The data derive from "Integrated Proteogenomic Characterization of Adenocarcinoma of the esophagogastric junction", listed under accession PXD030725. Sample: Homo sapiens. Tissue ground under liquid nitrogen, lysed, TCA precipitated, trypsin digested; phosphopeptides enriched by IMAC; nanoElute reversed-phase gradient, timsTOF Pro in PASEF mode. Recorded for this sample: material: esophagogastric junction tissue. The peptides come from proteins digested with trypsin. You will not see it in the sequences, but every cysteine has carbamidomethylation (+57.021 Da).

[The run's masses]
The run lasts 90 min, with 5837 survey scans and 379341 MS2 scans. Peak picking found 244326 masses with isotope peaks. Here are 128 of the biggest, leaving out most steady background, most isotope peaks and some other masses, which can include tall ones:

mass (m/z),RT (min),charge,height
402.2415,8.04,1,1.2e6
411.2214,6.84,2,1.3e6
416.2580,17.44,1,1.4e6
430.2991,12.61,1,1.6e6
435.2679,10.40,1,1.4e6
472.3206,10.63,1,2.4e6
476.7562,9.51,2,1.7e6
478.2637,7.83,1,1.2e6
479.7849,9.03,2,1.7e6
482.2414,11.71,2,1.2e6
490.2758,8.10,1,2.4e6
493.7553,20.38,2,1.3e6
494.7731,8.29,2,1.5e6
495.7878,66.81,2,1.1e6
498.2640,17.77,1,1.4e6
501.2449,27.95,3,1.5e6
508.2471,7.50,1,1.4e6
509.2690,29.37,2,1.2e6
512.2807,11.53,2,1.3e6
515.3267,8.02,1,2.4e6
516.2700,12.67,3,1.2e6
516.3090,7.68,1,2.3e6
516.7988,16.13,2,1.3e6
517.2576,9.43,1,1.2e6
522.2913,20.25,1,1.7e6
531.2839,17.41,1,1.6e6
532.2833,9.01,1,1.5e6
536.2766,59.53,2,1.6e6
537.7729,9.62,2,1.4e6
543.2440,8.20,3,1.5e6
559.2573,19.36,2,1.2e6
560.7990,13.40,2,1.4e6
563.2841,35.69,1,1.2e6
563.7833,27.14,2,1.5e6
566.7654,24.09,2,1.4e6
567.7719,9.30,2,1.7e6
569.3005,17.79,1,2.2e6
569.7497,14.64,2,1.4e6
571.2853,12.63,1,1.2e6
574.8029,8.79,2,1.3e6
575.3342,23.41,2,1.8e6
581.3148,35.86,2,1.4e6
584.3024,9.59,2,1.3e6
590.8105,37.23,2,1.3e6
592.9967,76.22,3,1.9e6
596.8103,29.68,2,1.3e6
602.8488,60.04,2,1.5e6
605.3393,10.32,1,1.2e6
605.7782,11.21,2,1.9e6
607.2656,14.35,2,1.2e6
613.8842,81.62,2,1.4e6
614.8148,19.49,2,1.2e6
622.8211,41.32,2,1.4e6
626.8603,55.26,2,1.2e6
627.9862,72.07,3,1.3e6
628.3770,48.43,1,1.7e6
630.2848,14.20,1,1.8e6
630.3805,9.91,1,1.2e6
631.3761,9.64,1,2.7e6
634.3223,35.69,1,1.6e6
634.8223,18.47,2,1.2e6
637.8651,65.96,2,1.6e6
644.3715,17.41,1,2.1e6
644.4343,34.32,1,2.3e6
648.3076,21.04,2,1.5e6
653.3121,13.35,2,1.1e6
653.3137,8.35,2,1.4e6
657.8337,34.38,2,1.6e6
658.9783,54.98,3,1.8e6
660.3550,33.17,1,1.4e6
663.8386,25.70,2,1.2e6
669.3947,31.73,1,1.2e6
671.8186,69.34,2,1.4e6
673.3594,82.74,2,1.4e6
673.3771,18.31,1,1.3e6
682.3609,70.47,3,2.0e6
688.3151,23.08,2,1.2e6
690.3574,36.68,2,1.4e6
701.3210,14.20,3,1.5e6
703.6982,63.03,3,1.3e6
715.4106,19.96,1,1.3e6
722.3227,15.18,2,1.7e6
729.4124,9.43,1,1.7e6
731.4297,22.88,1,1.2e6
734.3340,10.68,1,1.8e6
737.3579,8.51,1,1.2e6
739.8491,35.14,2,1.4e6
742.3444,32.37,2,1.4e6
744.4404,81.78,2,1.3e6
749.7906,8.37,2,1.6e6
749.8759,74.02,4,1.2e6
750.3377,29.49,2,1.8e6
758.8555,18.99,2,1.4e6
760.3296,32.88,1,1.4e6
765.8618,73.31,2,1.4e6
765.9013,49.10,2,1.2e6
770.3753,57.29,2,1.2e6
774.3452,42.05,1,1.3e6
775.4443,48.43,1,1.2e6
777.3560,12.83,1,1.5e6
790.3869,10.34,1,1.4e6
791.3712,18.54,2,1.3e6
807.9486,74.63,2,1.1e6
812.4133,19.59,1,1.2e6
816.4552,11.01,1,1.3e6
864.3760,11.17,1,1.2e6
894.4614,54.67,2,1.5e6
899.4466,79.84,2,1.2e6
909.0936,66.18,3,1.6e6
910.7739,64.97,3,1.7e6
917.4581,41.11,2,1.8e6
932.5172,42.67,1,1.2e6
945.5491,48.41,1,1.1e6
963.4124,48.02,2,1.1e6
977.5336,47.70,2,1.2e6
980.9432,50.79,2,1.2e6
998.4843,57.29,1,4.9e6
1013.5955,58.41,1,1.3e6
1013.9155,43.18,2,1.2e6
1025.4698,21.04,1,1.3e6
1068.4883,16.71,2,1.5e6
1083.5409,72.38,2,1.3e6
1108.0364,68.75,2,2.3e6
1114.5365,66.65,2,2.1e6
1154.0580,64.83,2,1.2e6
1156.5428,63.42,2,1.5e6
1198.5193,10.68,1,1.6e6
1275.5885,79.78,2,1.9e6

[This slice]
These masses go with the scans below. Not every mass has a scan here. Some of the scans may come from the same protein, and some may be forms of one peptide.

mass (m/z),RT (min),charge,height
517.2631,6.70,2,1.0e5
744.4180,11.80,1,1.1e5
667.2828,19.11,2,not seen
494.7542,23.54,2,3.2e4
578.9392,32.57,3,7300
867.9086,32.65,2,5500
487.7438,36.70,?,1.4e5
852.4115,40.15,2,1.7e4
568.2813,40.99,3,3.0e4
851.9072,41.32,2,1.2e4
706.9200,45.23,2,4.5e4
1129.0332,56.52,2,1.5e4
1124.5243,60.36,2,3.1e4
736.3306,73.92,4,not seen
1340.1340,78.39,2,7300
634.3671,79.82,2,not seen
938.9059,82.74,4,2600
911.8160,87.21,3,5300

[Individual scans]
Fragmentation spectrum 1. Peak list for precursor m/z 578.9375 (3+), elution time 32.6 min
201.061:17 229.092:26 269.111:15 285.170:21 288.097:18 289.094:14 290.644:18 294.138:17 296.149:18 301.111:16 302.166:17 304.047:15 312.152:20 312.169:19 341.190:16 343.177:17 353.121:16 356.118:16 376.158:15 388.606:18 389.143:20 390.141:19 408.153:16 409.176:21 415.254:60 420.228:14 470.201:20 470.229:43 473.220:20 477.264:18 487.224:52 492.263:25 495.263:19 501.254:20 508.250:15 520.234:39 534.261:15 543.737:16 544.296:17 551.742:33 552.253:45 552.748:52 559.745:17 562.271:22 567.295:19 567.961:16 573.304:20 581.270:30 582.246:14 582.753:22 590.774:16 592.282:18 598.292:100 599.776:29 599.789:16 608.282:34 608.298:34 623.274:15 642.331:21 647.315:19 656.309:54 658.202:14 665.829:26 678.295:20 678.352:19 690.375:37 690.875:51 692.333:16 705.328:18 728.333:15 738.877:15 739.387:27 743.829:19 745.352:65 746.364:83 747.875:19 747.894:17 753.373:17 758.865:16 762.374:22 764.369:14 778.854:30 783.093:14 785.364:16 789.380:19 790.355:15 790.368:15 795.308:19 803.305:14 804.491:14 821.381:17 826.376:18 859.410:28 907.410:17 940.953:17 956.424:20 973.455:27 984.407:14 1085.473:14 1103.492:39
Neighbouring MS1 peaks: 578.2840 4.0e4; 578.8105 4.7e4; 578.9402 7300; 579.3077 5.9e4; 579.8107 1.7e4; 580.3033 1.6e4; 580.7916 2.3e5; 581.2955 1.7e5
Fragment annotation:
| m/z | ion |
|---|---|
| 341.19 | y3+ |
| 470.23 | y4+ |
| 598.29 | y5+ |
| 745.35 | y6+ |
| 859.41 | y7+ |
| 973.46 | y8+ |
| 487.22 | y8++ |
| 551.74 | y9++ |
| 608.30 | y10++ |
| 758.87 | y13++ |
| 520.23 | b4+ |
| 762.37 | b6+ |
| 581.27 | y5-NH3+ |
| 290.64 | y5-H2O++ |
| 728.33 | y6-NH3+ |
| 956.42 | y8-NH3+ |
| 1085.47 | y9-NH3+ |
| 599.78 | y10-NH3++ |
| 656.31 | y11-NH3++ |
| 288.10 | b2-H2O+ |
| 389.14 | b3-H2O+ |
| 302.17 | internal STI |
| 376.16 | internal NNF |
| 415.25 | internal STII |
Candidate: W[Dioxidation]STIIENNFQEGHK
Confidence: good, 90%

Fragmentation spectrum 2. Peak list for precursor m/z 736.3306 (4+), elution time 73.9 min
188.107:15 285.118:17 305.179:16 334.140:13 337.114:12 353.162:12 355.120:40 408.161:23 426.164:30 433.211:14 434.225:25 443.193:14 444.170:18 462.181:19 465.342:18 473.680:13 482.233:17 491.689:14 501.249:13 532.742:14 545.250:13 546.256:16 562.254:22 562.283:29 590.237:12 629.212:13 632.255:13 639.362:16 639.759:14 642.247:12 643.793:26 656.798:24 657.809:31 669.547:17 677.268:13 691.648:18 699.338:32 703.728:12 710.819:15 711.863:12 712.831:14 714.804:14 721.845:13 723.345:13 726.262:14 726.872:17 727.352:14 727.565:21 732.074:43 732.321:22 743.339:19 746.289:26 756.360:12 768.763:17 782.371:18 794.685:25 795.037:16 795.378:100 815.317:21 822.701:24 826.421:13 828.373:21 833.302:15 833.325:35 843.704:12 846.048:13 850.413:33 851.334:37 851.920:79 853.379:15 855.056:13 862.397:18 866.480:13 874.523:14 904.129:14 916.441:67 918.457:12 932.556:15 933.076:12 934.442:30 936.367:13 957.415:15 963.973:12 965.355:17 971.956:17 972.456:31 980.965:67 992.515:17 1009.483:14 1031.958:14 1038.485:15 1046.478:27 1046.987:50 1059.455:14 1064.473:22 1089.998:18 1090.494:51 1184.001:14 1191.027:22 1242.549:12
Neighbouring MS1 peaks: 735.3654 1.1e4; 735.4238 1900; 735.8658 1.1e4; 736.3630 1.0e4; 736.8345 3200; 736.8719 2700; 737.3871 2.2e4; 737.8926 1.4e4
Fragment annotation:
| m/z | ion |
|---|---|
| 305.18 | y3+ |
| 434.23 | y4+ |
| 562.28 | y5+ |
| 699.34 | y6+ |
| 862.40 | y7+ |
| 1064.47 | y9+ |
| 532.74 | y9++ |
| 657.81 | y11++ |
| 721.85 | y12++ |
| 795.38 | y13++ |
| 851.92 | y14++ |
| 916.44 | y15++ |
| 980.97 | y16++ |
| 1046.48 | y17++ |
| 1090.00 | y18++ |
| 562.25 | b6+ |
| 677.27 | b7+ |
| 851.33 | b9+ |
| 1191.03 | b21++ |
| 545.25 | y5-NH3+ |
| 712.83 | y12-H2O++ |
| 971.96 | y16-H2O++ |
| 972.46 | y16-NH3++ |
| 285.12 | b3-H2O+ |
| 443.19 | b5-H2O+ |
| 444.17 | b5-NH3+ |
| 746.29 | b8-H2O+ |
| 833.33 | b9-H2O+ |
| 965.36 | b10-NH3+ |
| 1031.96 | b19-H2O++ |
| 732.07 | precursor-NH3++++ |
| 732.32 | precursor-NH3++++ 13C |
| 1046.99 | y17++ 13C |
Candidate: QSSSATDSSMEEIFQHLMAYHQEASK
Confidence: firm, 99%

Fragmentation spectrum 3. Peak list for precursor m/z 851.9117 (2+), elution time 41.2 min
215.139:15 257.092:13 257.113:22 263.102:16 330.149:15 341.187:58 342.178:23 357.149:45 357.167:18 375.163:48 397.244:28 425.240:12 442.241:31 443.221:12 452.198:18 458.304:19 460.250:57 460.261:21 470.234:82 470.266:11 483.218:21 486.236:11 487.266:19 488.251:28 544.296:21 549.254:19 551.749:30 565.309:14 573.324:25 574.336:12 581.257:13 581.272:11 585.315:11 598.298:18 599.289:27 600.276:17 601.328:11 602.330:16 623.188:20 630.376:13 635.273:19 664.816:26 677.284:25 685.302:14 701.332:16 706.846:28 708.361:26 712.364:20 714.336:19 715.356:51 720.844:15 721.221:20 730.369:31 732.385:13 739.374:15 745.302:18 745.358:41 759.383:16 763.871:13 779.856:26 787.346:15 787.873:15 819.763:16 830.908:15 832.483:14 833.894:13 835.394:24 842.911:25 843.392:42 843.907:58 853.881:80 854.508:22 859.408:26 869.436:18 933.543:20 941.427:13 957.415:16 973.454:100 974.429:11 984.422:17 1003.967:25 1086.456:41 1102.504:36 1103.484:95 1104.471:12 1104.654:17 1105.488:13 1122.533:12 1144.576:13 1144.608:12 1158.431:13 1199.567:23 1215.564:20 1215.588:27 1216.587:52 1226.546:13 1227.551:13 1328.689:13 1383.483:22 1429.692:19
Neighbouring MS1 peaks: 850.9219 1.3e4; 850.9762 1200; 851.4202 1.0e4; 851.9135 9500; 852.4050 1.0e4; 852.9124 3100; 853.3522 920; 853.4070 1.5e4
Against scan 1, this peptide measures about 31.98 Da lighter. The peaks in common include that scan's y3+, y4+, y5+, y6+, y7+, y8+ and y9++. Moved by the same mass: that scan's b4+ to 488.25.
Fragment annotation:
| m/z | ion |
|---|---|
| 341.19 | y3+ |
| 470.23 | y4+ |
| 598.30 | y5+ |
| 745.36 | y6+ |
| 859.41 | y7+ |
| 973.45 | y8+ |
| 1102.50 | y9+ |
| 551.75 | y9++ |
| 1215.56 | y10+ |
| 1429.69 | y12+ |
| 715.36 | y12++ |
| 375.16 | b3+ |
| 488.25 | b4+ |
| 601.33 | b5+ |
| 730.37 | b6+ |
| 581.27 | y5-NH3+ |
| 599.29 | y10-H2O++ |
| 706.85 | y12-NH3++ |
| 357.15 | b3-H2O+ |
| 712.36 | b6-H2O+ |
| 941.43 | b8-NH3+ |
| 1215.59 | b10-H2O+ |
| 1216.59 | b10-NH3+ |
| 842.91 | precursor-H2O++ |
| 843.39 | precursor-NH3++ |
Candidate: WSTIIENNFQEGHK
Confidence: firm, 99%

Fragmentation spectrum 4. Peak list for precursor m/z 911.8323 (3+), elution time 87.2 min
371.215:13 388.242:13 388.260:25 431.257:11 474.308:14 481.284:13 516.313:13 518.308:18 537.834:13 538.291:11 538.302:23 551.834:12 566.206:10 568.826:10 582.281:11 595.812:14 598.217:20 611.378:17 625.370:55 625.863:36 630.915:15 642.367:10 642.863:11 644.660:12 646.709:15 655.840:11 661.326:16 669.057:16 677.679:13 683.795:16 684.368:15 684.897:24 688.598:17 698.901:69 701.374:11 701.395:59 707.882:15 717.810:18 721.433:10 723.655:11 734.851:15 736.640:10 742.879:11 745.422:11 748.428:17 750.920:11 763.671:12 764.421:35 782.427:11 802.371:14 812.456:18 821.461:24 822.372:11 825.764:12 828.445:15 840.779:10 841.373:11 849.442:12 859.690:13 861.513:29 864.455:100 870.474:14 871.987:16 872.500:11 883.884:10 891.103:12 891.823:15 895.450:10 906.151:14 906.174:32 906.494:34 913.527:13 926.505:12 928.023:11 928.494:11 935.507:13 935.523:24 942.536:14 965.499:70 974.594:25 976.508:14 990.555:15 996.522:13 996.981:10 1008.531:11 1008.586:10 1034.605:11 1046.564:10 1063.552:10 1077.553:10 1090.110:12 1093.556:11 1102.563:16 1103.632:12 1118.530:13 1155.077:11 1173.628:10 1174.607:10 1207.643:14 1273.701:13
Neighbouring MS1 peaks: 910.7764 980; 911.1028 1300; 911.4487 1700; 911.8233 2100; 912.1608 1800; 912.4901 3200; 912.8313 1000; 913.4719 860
Fragment annotation:
| m/z | ion |
|---|---|
| 388.26 | y3+ |
| 516.31 | y4+ |
| 701.40 | y6+ |
| 864.46 | y7+ |
| 965.50 | y8+ |
| 1093.56 | y9+ |
| 742.88 | y12++ |
| 538.30 | b5+ |
| 748.43 | b7+ |
| 861.51 | b8+ |
| 431.26 | b8++ |
| 974.59 | b9+ |
| 551.83 | b10++ |
| 625.37 | b11++ |
| 698.90 | b12++ |
| 764.42 | b13++ |
| 935.52 | b16++ |
| 1173.63 | b20++ |
| 684.37 | y6-NH3+ |
| 812.46 | b14-NH3++ |
| 926.51 | b16-H2O++ |
| 1008.53 | b17-NH3++ |
| 906.15 | precursor-NH3+++ |
Candidate: ISSHIPLIIQFFMLQTYGQQLQK
Confidence: firm, 99%

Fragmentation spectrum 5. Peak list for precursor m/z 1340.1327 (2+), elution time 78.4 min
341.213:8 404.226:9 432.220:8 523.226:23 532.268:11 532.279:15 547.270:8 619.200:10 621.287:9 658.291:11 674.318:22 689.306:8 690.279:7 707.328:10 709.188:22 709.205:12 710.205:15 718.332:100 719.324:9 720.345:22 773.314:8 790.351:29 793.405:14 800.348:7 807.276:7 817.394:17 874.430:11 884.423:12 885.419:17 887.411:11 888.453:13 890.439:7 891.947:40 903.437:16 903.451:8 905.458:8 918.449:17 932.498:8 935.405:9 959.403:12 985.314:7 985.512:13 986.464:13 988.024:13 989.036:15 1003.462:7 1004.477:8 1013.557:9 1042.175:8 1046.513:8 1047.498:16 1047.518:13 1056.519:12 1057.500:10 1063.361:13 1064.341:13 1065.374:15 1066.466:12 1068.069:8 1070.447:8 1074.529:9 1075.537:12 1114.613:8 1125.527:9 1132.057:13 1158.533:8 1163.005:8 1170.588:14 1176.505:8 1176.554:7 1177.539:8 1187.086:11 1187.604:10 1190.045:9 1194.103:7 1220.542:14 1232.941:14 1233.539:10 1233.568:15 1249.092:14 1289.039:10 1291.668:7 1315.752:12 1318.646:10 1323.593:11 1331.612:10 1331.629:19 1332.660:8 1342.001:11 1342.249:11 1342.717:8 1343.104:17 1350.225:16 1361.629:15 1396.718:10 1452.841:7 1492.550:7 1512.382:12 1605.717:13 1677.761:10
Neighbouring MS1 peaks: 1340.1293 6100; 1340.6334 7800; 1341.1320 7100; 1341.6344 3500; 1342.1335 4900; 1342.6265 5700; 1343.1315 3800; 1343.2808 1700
Fragment annotation:
| m/z | ion |
|---|---|
| 532.27 | y4+ |
| 718.33 | y6+ |
| 817.39 | y7+ |
| 918.45 | y8+ |
| 1047.50 | y9+ |
| 1176.55 | y10+ |
| 1233.57 | y11+ |
| 1361.63 | y12+ |
| 1605.72 | y14+ |
| 1003.46 | y18++ |
| 432.22 | b4+ |
| 674.32 | b6+ |
| 1074.53 | b10+ |
| 1187.60 | b11+ |
| 1318.65 | b12+ |
| 1158.53 | y10-H2O+ |
| 884.42 | b8-H2O+ |
| 885.42 | b8-NH3+ |
| 986.46 | b9-NH3+ |
| 1056.52 | b10-H2O+ |
| 1057.50 | b10-NH3+ |
| 1170.59 | b11-NH3+ |
| 404.23 | a4+ |
| 1331.61 | precursor-NH3++ |
Candidate: VNAFNQDITALMQGEETVGEEDIR
Confidence: firm, 99%

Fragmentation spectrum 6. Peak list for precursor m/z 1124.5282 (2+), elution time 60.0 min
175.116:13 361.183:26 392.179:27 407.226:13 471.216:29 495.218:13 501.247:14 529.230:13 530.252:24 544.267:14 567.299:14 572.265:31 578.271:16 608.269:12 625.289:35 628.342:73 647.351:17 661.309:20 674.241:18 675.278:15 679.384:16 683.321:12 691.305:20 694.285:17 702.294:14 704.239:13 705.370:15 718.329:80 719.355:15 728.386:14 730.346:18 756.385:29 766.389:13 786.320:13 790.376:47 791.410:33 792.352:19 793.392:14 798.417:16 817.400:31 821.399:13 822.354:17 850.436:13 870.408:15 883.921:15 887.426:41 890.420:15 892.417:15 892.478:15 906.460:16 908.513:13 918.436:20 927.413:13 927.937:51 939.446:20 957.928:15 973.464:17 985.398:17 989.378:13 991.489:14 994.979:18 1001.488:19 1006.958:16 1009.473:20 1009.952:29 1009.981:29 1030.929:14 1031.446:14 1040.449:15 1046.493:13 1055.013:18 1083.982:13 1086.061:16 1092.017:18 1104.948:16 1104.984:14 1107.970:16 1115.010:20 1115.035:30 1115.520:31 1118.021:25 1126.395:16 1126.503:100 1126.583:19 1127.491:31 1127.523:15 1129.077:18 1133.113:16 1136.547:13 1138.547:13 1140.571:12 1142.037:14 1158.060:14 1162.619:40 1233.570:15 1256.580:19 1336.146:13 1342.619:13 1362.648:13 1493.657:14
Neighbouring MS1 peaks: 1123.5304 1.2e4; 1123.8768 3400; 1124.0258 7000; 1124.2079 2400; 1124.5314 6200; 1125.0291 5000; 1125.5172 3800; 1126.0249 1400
Relative to scan 5, the neutral mass is about 431.21 Da lighter. The peaks in common include that scan's y6+, y7+, y8+ and y11+. Moved by the same mass: that scan's b11+ to 756.39 (b7+ here), b12+ to 887.43 (b8+ here).
Fragment annotation:
| m/z | ion |
|---|---|
| 175.12 | y1+ |
| 661.31 | y5+ |
| 718.33 | y6+ |
| 817.40 | y7+ |
| 918.44 | y8+ |
| 1233.57 | y11+ |
| 471.22 | b4+ |
| 572.27 | b5+ |
| 756.39 | b7+ |
| 887.43 | b8+ |
| 608.27 | y11-H2O++ |
| 625.29 | b6-H2O+ |
| 870.41 | b8-NH3+ |
| 544.27 | a5+ |
| 728.39 | a7+ |
| 1115.52 | precursor-H2O++ |
Candidate: NQDITALMQGEETVGEEDIR
Confidence: firm, 99%

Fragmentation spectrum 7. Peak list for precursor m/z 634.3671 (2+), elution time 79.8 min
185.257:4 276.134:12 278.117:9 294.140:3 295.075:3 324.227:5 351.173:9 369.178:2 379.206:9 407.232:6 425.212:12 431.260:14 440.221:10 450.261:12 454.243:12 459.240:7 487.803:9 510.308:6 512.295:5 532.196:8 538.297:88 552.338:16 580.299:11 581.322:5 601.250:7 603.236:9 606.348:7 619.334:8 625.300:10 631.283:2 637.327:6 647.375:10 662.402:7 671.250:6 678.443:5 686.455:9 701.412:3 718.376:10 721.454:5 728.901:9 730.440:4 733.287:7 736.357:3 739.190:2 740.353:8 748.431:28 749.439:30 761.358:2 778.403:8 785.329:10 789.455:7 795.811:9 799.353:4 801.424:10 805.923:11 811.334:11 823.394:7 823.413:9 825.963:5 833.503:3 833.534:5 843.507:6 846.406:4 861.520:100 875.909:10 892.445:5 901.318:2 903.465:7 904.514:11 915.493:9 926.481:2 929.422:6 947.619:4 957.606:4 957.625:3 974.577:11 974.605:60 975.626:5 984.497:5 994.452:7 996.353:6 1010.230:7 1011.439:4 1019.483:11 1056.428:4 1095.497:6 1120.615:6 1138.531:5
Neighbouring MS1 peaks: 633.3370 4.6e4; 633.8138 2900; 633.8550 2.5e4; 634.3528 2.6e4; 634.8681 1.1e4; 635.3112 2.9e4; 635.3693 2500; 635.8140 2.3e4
Relative to scan 4, the neutral mass is about 1465.76 Da lighter. Shared peaks include scan 4's b5+, b7+, b8+, b8++ and b9+.
Fragment annotation:
| m/z | ion |
|---|---|
| 294.14 | y2+ |
| 407.23 | y3+ |
| 730.44 | y6+ |
| 425.21 | b4+ |
| 538.30 | b5+ |
| 748.43 | b7+ |
| 861.52 | b8+ |
| 431.26 | b8++ |
| 974.61 | b9+ |
| 487.80 | b9++ |
| 276.13 | y2-H2O+ |
| 843.51 | b8-H2O+ |
| 324.23 | internal IPL |
Candidate: ISSHIPLIIQF
Confidence: good, 95%

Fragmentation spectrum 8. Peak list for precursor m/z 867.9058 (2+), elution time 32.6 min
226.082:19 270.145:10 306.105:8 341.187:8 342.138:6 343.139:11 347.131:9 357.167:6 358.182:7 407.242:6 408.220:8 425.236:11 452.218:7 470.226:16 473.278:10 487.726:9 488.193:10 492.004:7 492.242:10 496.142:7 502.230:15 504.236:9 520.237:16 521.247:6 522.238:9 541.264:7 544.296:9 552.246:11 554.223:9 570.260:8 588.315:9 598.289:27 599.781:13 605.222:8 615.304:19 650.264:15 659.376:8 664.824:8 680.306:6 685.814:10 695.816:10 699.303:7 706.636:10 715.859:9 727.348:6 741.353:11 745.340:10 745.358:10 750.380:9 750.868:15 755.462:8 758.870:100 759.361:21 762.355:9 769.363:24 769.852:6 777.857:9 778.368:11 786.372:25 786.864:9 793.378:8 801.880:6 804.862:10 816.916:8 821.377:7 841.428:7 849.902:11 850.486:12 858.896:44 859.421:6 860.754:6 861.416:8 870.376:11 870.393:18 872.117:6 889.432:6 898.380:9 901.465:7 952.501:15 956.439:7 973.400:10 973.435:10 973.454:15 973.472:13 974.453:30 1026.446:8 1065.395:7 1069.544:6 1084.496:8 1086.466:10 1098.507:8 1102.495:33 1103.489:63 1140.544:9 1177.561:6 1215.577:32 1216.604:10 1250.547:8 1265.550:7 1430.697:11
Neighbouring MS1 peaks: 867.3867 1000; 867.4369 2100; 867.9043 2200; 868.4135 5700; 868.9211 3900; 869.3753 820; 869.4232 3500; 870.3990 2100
Same neutral mass as scan 1, at another charge and at about the same time. Recurring here: that scan's b4+, y3+, y4+, y5+, y6+, y7+, y8+ and y13++.
Fragment annotation:
| m/z | ion |
|---|---|
| 341.19 | y3+ |
| 470.23 | y4+ |
| 598.29 | y5+ |
| 745.36 | y6+ |
| 859.42 | y7+ |
| 973.45 | y8+ |
| 1102.50 | y9+ |
| 1215.58 | y10+ |
| 664.82 | y11++ |
| 758.87 | y13++ |
| 306.11 | b2+ |
| 520.24 | b4+ |
| 762.36 | b6+ |
| 1265.55 | b10+ |
| 452.22 | y4-H2O+ |
| 727.35 | y6-H2O+ |
| 956.44 | y8-NH3+ |
| 1084.50 | y9-H2O+ |
| 599.78 | y10-NH3++ |
| 502.23 | b4-H2O+ |
| 615.30 | b5-H2O+ |
| 973.44 | b8-NH3+ |
| 492.24 | a4+ |
| 858.90 | precursor-H2O++ |
Candidate: W[Dioxidation]STIIENNFQEGHK
Confidence: good, 90%

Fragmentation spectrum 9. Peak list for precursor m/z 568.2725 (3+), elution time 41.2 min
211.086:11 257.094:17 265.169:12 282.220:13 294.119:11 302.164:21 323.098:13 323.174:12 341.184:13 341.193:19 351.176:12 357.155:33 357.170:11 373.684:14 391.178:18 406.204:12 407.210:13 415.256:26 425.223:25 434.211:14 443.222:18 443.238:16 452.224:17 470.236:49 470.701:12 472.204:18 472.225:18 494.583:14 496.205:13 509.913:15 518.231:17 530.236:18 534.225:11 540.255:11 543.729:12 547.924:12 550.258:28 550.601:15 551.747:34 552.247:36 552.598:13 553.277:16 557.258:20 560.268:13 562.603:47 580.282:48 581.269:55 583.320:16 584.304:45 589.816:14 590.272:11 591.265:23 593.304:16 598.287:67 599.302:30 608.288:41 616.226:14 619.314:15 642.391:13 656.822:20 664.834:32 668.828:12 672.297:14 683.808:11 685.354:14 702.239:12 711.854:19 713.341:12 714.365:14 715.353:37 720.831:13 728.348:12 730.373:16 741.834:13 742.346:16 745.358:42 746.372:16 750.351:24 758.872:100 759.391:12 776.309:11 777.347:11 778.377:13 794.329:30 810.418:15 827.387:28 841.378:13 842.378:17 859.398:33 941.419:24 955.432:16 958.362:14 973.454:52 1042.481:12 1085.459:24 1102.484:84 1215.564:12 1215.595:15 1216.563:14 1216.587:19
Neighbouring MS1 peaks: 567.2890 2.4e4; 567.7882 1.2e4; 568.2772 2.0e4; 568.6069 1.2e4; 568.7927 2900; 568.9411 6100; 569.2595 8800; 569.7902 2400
Same neutral mass as scan 3, at another charge and at about the same time. Recurring here: scan 3's y5+, y6+, y7+, y8+, y9+, y9++, y10+ and y12++.
Fragment annotation:
| m/z | ion |
|---|---|
| 341.19 | y3+ |
| 470.24 | y4+ |
| 598.29 | y5+ |
| 745.36 | y6+ |
| 859.40 | y7+ |
| 973.45 | y8+ |
| 1102.48 | y9+ |
| 551.75 | y9++ |
| 1215.56 | y10+ |
| 608.29 | y10++ |
| 664.83 | y11++ |
| 715.35 | y12++ |
| 758.87 | y13++ |
| 730.37 | b6+ |
| 452.22 | y4-H2O+ |
| 580.28 | y5-H2O+ |
| 581.27 | y5-NH3+ |
| 728.35 | y6-NH3+ |
| 841.38 | y7-H2O+ |
| 842.38 | y7-NH3+ |
| 955.43 | y8-H2O+ |
| 1085.46 | y9-NH3+ |
| 750.35 | y13-NH3++ |
| 357.16 | b3-H2O+ |
| 583.32 | b5-H2O+ |
| 827.39 | b7-NH3+ |
| 941.42 | b8-NH3+ |
| 1215.60 | b10-H2O+ |
| 1216.56 | b10-NH3+ |
| 562.60 | precursor-NH3+++ |
| 415.26 | internal STII |
| 552.25 | y9++ 13C |
Candidate: WSTIIENNFQEGHK
Confidence: firm, 99%

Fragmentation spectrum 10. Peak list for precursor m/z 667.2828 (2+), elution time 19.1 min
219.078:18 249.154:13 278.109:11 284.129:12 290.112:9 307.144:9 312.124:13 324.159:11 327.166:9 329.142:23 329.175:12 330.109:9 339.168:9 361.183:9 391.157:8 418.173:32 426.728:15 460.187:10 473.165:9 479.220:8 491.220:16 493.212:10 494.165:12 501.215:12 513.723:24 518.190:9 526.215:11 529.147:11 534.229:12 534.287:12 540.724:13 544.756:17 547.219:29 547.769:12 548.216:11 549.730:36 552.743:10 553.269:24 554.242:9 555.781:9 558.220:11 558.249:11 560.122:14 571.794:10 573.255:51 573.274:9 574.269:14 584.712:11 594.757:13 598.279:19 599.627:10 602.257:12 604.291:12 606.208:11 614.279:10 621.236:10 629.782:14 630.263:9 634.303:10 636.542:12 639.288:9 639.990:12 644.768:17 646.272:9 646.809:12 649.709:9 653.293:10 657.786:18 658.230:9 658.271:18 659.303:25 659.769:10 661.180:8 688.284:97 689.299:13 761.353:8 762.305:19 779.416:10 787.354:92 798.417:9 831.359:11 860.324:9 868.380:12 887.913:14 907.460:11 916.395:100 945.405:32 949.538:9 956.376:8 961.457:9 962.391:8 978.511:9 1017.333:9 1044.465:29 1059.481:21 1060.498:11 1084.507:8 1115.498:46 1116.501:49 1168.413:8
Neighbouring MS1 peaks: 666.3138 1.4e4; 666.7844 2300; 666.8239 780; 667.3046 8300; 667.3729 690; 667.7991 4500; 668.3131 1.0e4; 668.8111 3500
Fragment annotation:
| m/z | ion |
|---|---|
| 573.26 | y5+ |
| 688.28 | y6+ |
| 787.35 | y7+ |
| 916.40 | y8+ |
| 1044.47 | y9+ |
| 1115.50 | y10+ |
| 558.25 | y10++ |
| 219.08 | b2+ |
| 290.11 | b3+ |
| 418.17 | b4+ |
| 547.22 | b5+ |
| 646.27 | b6+ |
| 513.72 | y9-H2O++ |
| 549.73 | y10-NH3++ |
| 658.27 | precursor-H2O++ |
| 329.14 | internal AQE |
| 460.19 | internal MAQE |
| 1116.50 | y10+ 13C |
Candidate: SMAQEVDPEGDR
Confidence: firm, 99%

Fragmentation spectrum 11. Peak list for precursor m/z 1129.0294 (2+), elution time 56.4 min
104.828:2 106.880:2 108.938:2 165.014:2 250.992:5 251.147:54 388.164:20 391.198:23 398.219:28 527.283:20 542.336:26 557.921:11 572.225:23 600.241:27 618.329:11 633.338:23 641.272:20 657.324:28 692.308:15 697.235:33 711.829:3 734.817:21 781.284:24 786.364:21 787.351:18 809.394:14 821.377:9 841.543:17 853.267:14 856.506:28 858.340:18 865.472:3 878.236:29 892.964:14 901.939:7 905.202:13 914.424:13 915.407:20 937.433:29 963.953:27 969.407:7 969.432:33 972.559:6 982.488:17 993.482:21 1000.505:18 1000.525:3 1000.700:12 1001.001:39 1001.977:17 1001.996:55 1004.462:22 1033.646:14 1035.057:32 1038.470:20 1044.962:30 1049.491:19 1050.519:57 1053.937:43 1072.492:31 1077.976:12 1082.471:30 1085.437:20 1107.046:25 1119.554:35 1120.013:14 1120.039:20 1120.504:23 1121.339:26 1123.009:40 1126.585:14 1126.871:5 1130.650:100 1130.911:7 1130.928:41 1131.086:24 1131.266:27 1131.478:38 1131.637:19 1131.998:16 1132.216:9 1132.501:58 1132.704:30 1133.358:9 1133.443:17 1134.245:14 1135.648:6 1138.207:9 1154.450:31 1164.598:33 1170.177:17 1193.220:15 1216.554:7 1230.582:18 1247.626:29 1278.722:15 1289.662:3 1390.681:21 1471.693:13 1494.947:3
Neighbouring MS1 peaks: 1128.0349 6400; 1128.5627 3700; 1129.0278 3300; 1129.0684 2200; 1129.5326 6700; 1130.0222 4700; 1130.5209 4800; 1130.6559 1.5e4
Fragment annotation:
| m/z | ion |
|---|---|
| 1131.48 | y8+ |
| 1471.69 | y11+ |
| 1072.49 | y16++ |
| 251.15 | b2+ |
| 398.22 | b3+ |
| 657.32 | b5+ |
| 786.36 | b6+ |
| 914.42 | b7+ |
| 1126.59 | b9+ |
| 1120.01 | precursor-H2O++ |
| 1120.50 | precursor-NH3++ |
Candidate: LHFQMEQIVYCQDQVYR
Confidence: good, 90%

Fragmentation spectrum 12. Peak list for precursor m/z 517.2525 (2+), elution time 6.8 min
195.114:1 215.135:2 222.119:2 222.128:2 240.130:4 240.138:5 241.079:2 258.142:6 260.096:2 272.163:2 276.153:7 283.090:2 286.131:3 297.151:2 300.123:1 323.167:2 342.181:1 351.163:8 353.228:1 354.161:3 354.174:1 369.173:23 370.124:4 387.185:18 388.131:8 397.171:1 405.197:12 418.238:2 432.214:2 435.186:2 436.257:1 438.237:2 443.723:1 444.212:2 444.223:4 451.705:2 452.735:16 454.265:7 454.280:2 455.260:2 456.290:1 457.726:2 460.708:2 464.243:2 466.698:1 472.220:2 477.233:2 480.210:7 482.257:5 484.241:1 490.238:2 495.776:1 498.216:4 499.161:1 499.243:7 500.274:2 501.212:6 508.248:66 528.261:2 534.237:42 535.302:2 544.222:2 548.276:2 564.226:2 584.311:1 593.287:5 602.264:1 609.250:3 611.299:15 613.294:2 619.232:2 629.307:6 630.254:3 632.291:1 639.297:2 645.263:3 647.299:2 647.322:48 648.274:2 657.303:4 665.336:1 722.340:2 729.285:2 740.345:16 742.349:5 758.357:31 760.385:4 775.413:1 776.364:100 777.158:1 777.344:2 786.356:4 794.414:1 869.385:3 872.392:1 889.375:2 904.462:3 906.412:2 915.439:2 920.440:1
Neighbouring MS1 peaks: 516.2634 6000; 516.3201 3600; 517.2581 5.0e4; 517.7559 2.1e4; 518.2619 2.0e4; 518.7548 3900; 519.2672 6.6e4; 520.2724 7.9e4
Fragment annotation:
| m/z | ion |
|---|---|
| 276.15 | y2+ |
| 405.20 | y3+ |
| 534.24 | y4+ |
| 647.32 | y5+ |
| 776.36 | y6+ |
| 904.46 | y7+ |
| 452.74 | y7++ |
| 258.14 | b2+ |
| 387.19 | b3+ |
| 500.27 | b4+ |
| 629.31 | b5+ |
| 758.36 | b6+ |
| 444.21 | b7++ |
| 443.72 | y7-H2O++ |
| 444.22 | y7-NH3++ |
| 240.14 | b2-H2O+ |
| 369.17 | b3-H2O+ |
| 482.26 | b4-H2O+ |
| 611.30 | b5-H2O+ |
| 740.35 | b6-H2O+ |
| 869.39 | b7-H2O+ |
| 508.25 | precursor-H2O++ |
| 370.12 | internal EEE-H2O |
| 388.13 | internal EEE |
Candidate: EKELEEEK
Confidence: firm, 99%

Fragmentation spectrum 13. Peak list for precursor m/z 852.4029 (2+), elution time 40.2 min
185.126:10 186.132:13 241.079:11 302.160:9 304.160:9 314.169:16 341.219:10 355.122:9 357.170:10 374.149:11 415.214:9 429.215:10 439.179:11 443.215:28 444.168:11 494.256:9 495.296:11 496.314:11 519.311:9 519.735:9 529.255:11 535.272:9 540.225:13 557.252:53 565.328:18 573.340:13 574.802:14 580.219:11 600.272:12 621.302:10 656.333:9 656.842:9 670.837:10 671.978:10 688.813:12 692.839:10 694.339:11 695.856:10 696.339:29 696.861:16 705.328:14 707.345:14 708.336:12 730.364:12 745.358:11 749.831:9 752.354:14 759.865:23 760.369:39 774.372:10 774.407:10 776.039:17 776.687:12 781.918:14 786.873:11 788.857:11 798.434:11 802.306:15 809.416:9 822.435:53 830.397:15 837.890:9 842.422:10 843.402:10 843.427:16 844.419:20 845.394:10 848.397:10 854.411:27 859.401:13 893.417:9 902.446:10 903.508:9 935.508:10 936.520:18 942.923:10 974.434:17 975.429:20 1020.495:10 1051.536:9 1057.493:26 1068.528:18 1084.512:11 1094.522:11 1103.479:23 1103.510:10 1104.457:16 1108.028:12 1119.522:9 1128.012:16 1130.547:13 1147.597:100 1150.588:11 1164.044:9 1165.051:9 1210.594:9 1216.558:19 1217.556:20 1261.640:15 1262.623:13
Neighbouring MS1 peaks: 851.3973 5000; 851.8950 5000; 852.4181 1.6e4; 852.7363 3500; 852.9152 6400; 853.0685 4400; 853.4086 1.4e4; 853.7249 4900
Fragment annotation:
| m/z | ion |
|---|---|
| 745.36 | y6+ |
| 859.40 | y7+ |
| 974.43 | y8+ |
| 1103.48 | y9+ |
| 1216.56 | y10+ |
| 730.36 | b6+ |
| 845.39 | b7+ |
| 600.27 | y10-NH3++ |
| 656.33 | y11-H2O++ |
| 707.35 | y12-NH3++ |
| 1217.56 | b10-NH3+ |
| 843.40 | precursor-H2O++ |
| 975.43 | y8+ 13C |
Candidate: WSTIIEN[Deamidated]NFQEGHK
Confidence: tentative, 40%
Also possible: something else - tentative, 60%

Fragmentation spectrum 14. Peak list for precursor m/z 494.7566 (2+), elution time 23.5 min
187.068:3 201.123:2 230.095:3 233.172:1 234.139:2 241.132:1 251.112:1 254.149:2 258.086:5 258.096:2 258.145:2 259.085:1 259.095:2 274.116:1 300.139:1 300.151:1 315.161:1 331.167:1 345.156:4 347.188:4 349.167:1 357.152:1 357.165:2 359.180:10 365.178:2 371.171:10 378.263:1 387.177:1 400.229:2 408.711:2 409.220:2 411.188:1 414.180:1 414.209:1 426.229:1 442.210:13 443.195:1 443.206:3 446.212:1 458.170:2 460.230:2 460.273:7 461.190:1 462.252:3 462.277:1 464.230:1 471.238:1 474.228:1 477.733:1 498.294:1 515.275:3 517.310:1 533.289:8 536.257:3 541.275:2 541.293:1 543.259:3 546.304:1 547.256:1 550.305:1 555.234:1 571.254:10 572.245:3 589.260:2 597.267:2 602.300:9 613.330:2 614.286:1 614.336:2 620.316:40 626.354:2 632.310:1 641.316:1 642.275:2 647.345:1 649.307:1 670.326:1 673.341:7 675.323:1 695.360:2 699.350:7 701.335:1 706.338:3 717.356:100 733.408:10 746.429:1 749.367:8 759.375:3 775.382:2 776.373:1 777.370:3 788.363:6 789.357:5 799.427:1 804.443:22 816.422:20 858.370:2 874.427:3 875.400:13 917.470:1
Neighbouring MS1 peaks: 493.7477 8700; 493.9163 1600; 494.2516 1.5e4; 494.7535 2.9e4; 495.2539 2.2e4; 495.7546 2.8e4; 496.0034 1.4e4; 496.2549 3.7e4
Fragment annotation:
| m/z | ion |
|---|---|
| 347.19 | y3+ |
| 460.27 | y4+ |
| 717.36 | y6+ |
| 359.18 | y6++ |
| 816.42 | y7+ |
| 408.71 | y7++ |
| 917.47 | y8+ |
| 258.15 | y2-H2O+ |
| 699.35 | y6-H2O+ |
| 254.15 | b3-H2O+ |
| 201.12 | internal TV |
| 345.16 | internal CLA |
| 371.17 | internal PCL |
| 442.21 | internal PCLA |
| 571.25 | internal PCLAE |
Candidate: ATVPCLAEK
Confidence: firm, 99%
Likely also present: GEALSALDSK [z=2] - b2+ 187.07, y3+ 349.17, y4+ 462.25, y5+ 533.29, y7+ 733.41, y8+ 804.44

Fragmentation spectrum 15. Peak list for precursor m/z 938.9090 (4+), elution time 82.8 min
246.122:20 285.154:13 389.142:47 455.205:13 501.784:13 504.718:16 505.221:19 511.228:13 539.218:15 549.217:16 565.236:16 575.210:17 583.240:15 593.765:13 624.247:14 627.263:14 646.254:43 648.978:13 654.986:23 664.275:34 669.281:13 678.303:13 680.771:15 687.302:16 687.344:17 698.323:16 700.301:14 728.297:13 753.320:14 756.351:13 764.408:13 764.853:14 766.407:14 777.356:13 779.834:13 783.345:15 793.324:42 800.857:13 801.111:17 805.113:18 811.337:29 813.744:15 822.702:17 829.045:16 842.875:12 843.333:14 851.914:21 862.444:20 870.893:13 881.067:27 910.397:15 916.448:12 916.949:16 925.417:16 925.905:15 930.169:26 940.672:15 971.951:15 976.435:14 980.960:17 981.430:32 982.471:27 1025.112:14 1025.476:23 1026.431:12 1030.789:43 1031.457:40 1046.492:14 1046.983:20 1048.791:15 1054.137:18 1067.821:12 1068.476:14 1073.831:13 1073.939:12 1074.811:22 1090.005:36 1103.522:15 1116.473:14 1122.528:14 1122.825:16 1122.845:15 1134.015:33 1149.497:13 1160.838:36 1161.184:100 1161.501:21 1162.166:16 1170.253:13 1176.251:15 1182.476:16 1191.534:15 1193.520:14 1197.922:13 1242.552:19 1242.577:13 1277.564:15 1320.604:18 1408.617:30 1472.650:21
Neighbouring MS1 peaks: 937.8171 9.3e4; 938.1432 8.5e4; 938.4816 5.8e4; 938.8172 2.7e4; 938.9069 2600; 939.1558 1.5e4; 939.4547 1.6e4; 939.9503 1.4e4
Against scan 2, the neutral mass is about 810.31 Da heavier. The peaks in common include that scan's y14++, y15++, y16++, y17++ and y18++.
Fragment annotation:
| m/z | ion |
|---|---|
| 851.91 | y14++ |
| 916.45 | y15++ |
| 980.96 | y16++ |
| 1046.49 | y17++ |
| 1090.01 | y18++ |
| 1320.60 | y23++ |
| 981.43 | y26+++ |
| 1054.14 | y28+++ |
| 389.14 | b3+ |
| 664.28 | b6+ |
| 811.34 | b7+ |
| 1026.43 | b9+ |
| 971.95 | y16-H2O++ |
| 646.25 | b6-H2O+ |
| 793.32 | b7-H2O+ |
| 1182.48 | b11-H2O+ |
| 246.12 | a2+ |
| 783.35 | a7+ |
| 916.95 | y15++ 13C |
Candidate: SWDFGAFQSSSATDSSMEEIFQHLMAYHQEASK
Confidence: good, 90%

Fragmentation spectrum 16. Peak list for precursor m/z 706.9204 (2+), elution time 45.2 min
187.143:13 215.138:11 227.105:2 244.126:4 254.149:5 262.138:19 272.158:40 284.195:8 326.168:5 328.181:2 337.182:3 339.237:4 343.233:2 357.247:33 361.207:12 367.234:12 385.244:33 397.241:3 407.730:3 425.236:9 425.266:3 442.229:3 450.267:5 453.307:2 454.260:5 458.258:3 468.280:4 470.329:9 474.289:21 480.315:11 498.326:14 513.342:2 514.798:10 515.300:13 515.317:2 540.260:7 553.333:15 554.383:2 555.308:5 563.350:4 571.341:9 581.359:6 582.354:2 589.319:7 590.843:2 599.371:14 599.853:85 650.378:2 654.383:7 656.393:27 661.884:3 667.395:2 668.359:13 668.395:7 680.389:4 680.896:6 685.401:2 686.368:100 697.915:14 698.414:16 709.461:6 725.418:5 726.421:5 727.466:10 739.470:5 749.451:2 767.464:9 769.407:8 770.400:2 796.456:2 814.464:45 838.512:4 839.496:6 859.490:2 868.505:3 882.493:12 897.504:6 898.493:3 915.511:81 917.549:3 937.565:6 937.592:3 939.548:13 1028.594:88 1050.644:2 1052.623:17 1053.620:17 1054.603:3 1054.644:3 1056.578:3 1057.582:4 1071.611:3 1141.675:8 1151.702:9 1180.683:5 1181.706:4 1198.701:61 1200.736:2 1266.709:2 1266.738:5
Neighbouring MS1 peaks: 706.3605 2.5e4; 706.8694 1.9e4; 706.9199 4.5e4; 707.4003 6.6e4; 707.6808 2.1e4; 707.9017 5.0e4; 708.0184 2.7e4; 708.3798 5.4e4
Fragment annotation:
| m/z | ion |
|---|---|
| 262.14 | y2+ |
| 361.21 | y3+ |
| 474.29 | y4+ |
| 589.32 | y5+ |
| 686.37 | y6+ |
| 814.46 | y7+ |
| 407.73 | y7++ |
| 915.51 | y8+ |
| 458.26 | y8++ |
| 1028.59 | y9+ |
| 514.80 | y9++ |
| 1141.68 | y10+ |
| 571.34 | y10++ |
| 1198.70 | y11+ |
| 599.85 | y11++ |
| 656.39 | y12++ |
| 215.14 | b2+ |
| 272.16 | b3+ |
| 385.24 | b4+ |
| 498.33 | b5+ |
| 599.37 | b6+ |
| 727.47 | b7+ |
| 939.55 | b9+ |
| 1052.62 | b10+ |
| 1151.70 | b11+ |
| 1266.74 | b12+ |
| 244.13 | y2-H2O+ |
| 668.36 | y6-H2O+ |
| 796.46 | y7-H2O+ |
| 897.50 | y8-H2O+ |
| 898.49 | y8-NH3+ |
| 1180.68 | y11-H2O+ |
| 590.84 | y11-H2O++ |
| 254.15 | b3-H2O+ |
| 367.23 | b4-H2O+ |
| 480.32 | b5-H2O+ |
| 581.36 | b6-H2O+ |
| 709.46 | b7-H2O+ |
| 187.14 | a2+ |
| 357.25 | a4+ |
| 470.33 | a5+ |
| 697.92 | precursor-H2O++ |
| 284.20 | internal IGI |
| 326.17 | internal PDL |
| 343.23 | internal LTK |
| 425.24 | internal PDLV |
| 442.23 | internal TKPD |
| 454.26 | internal KPDL |
| 540.26 | internal PDLVD |
| 698.41 | precursor-H2O++ 13C |
| 1053.62 | b10+ 13C |
Candidate: TIGILTKPDLVDK
Confidence: firm, 99%

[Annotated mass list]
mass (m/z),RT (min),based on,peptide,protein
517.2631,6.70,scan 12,EKELEEEK,MX1
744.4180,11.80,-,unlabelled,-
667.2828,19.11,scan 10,SMAQEVDPEGDR,MX1
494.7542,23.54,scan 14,ATVPCLAEK,MX1
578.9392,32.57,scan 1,W[Dioxidation]STIIENNFQEGHK,MX1
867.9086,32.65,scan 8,W[Dioxidation]STIIENNFQEGHK,MX1
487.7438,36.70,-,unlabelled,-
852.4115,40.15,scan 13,WSTIIEN[Deamidated]NFQEGHK (only a guess),"MX1, if the peptide is right"
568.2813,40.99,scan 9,WSTIIENNFQEGHK,MX1
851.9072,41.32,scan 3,WSTIIENNFQEGHK,MX1
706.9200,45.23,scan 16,TIGILTKPDLVDK,MX1
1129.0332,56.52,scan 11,LHFQMEQIVYCQDQVYR,MX1
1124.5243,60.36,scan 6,NQDITALMQGEETVGEEDIR,MX1
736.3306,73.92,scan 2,QSSSATDSSMEEIFQHLMAYHQEASK,MX1
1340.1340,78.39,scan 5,VNAFNQDITALMQGEETVGEEDIR,MX1
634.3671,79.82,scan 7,ISSHIPLIIQF,MX1
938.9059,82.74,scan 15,SWDFGAFQSSSATDSSMEEIFQHLMAYHQEASK,MX1
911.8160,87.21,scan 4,ISSHIPLIIQFFMLQTYGQQLQK,MX1

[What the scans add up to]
- Scans 1, 2, 3, 4, 5, 6, 7, 8, 9, 10, 11, 12, 14, 15 and 16: 12 peptides of Interferon-induced GTP-binding protein Mx1 (MX1, P20591). These scans cover residues 230-254, 318-326, 379-402, 414-427, 523-539, 547-554, 558-590 and 592-614 of its 662 residues. Scan 13 may belong here too.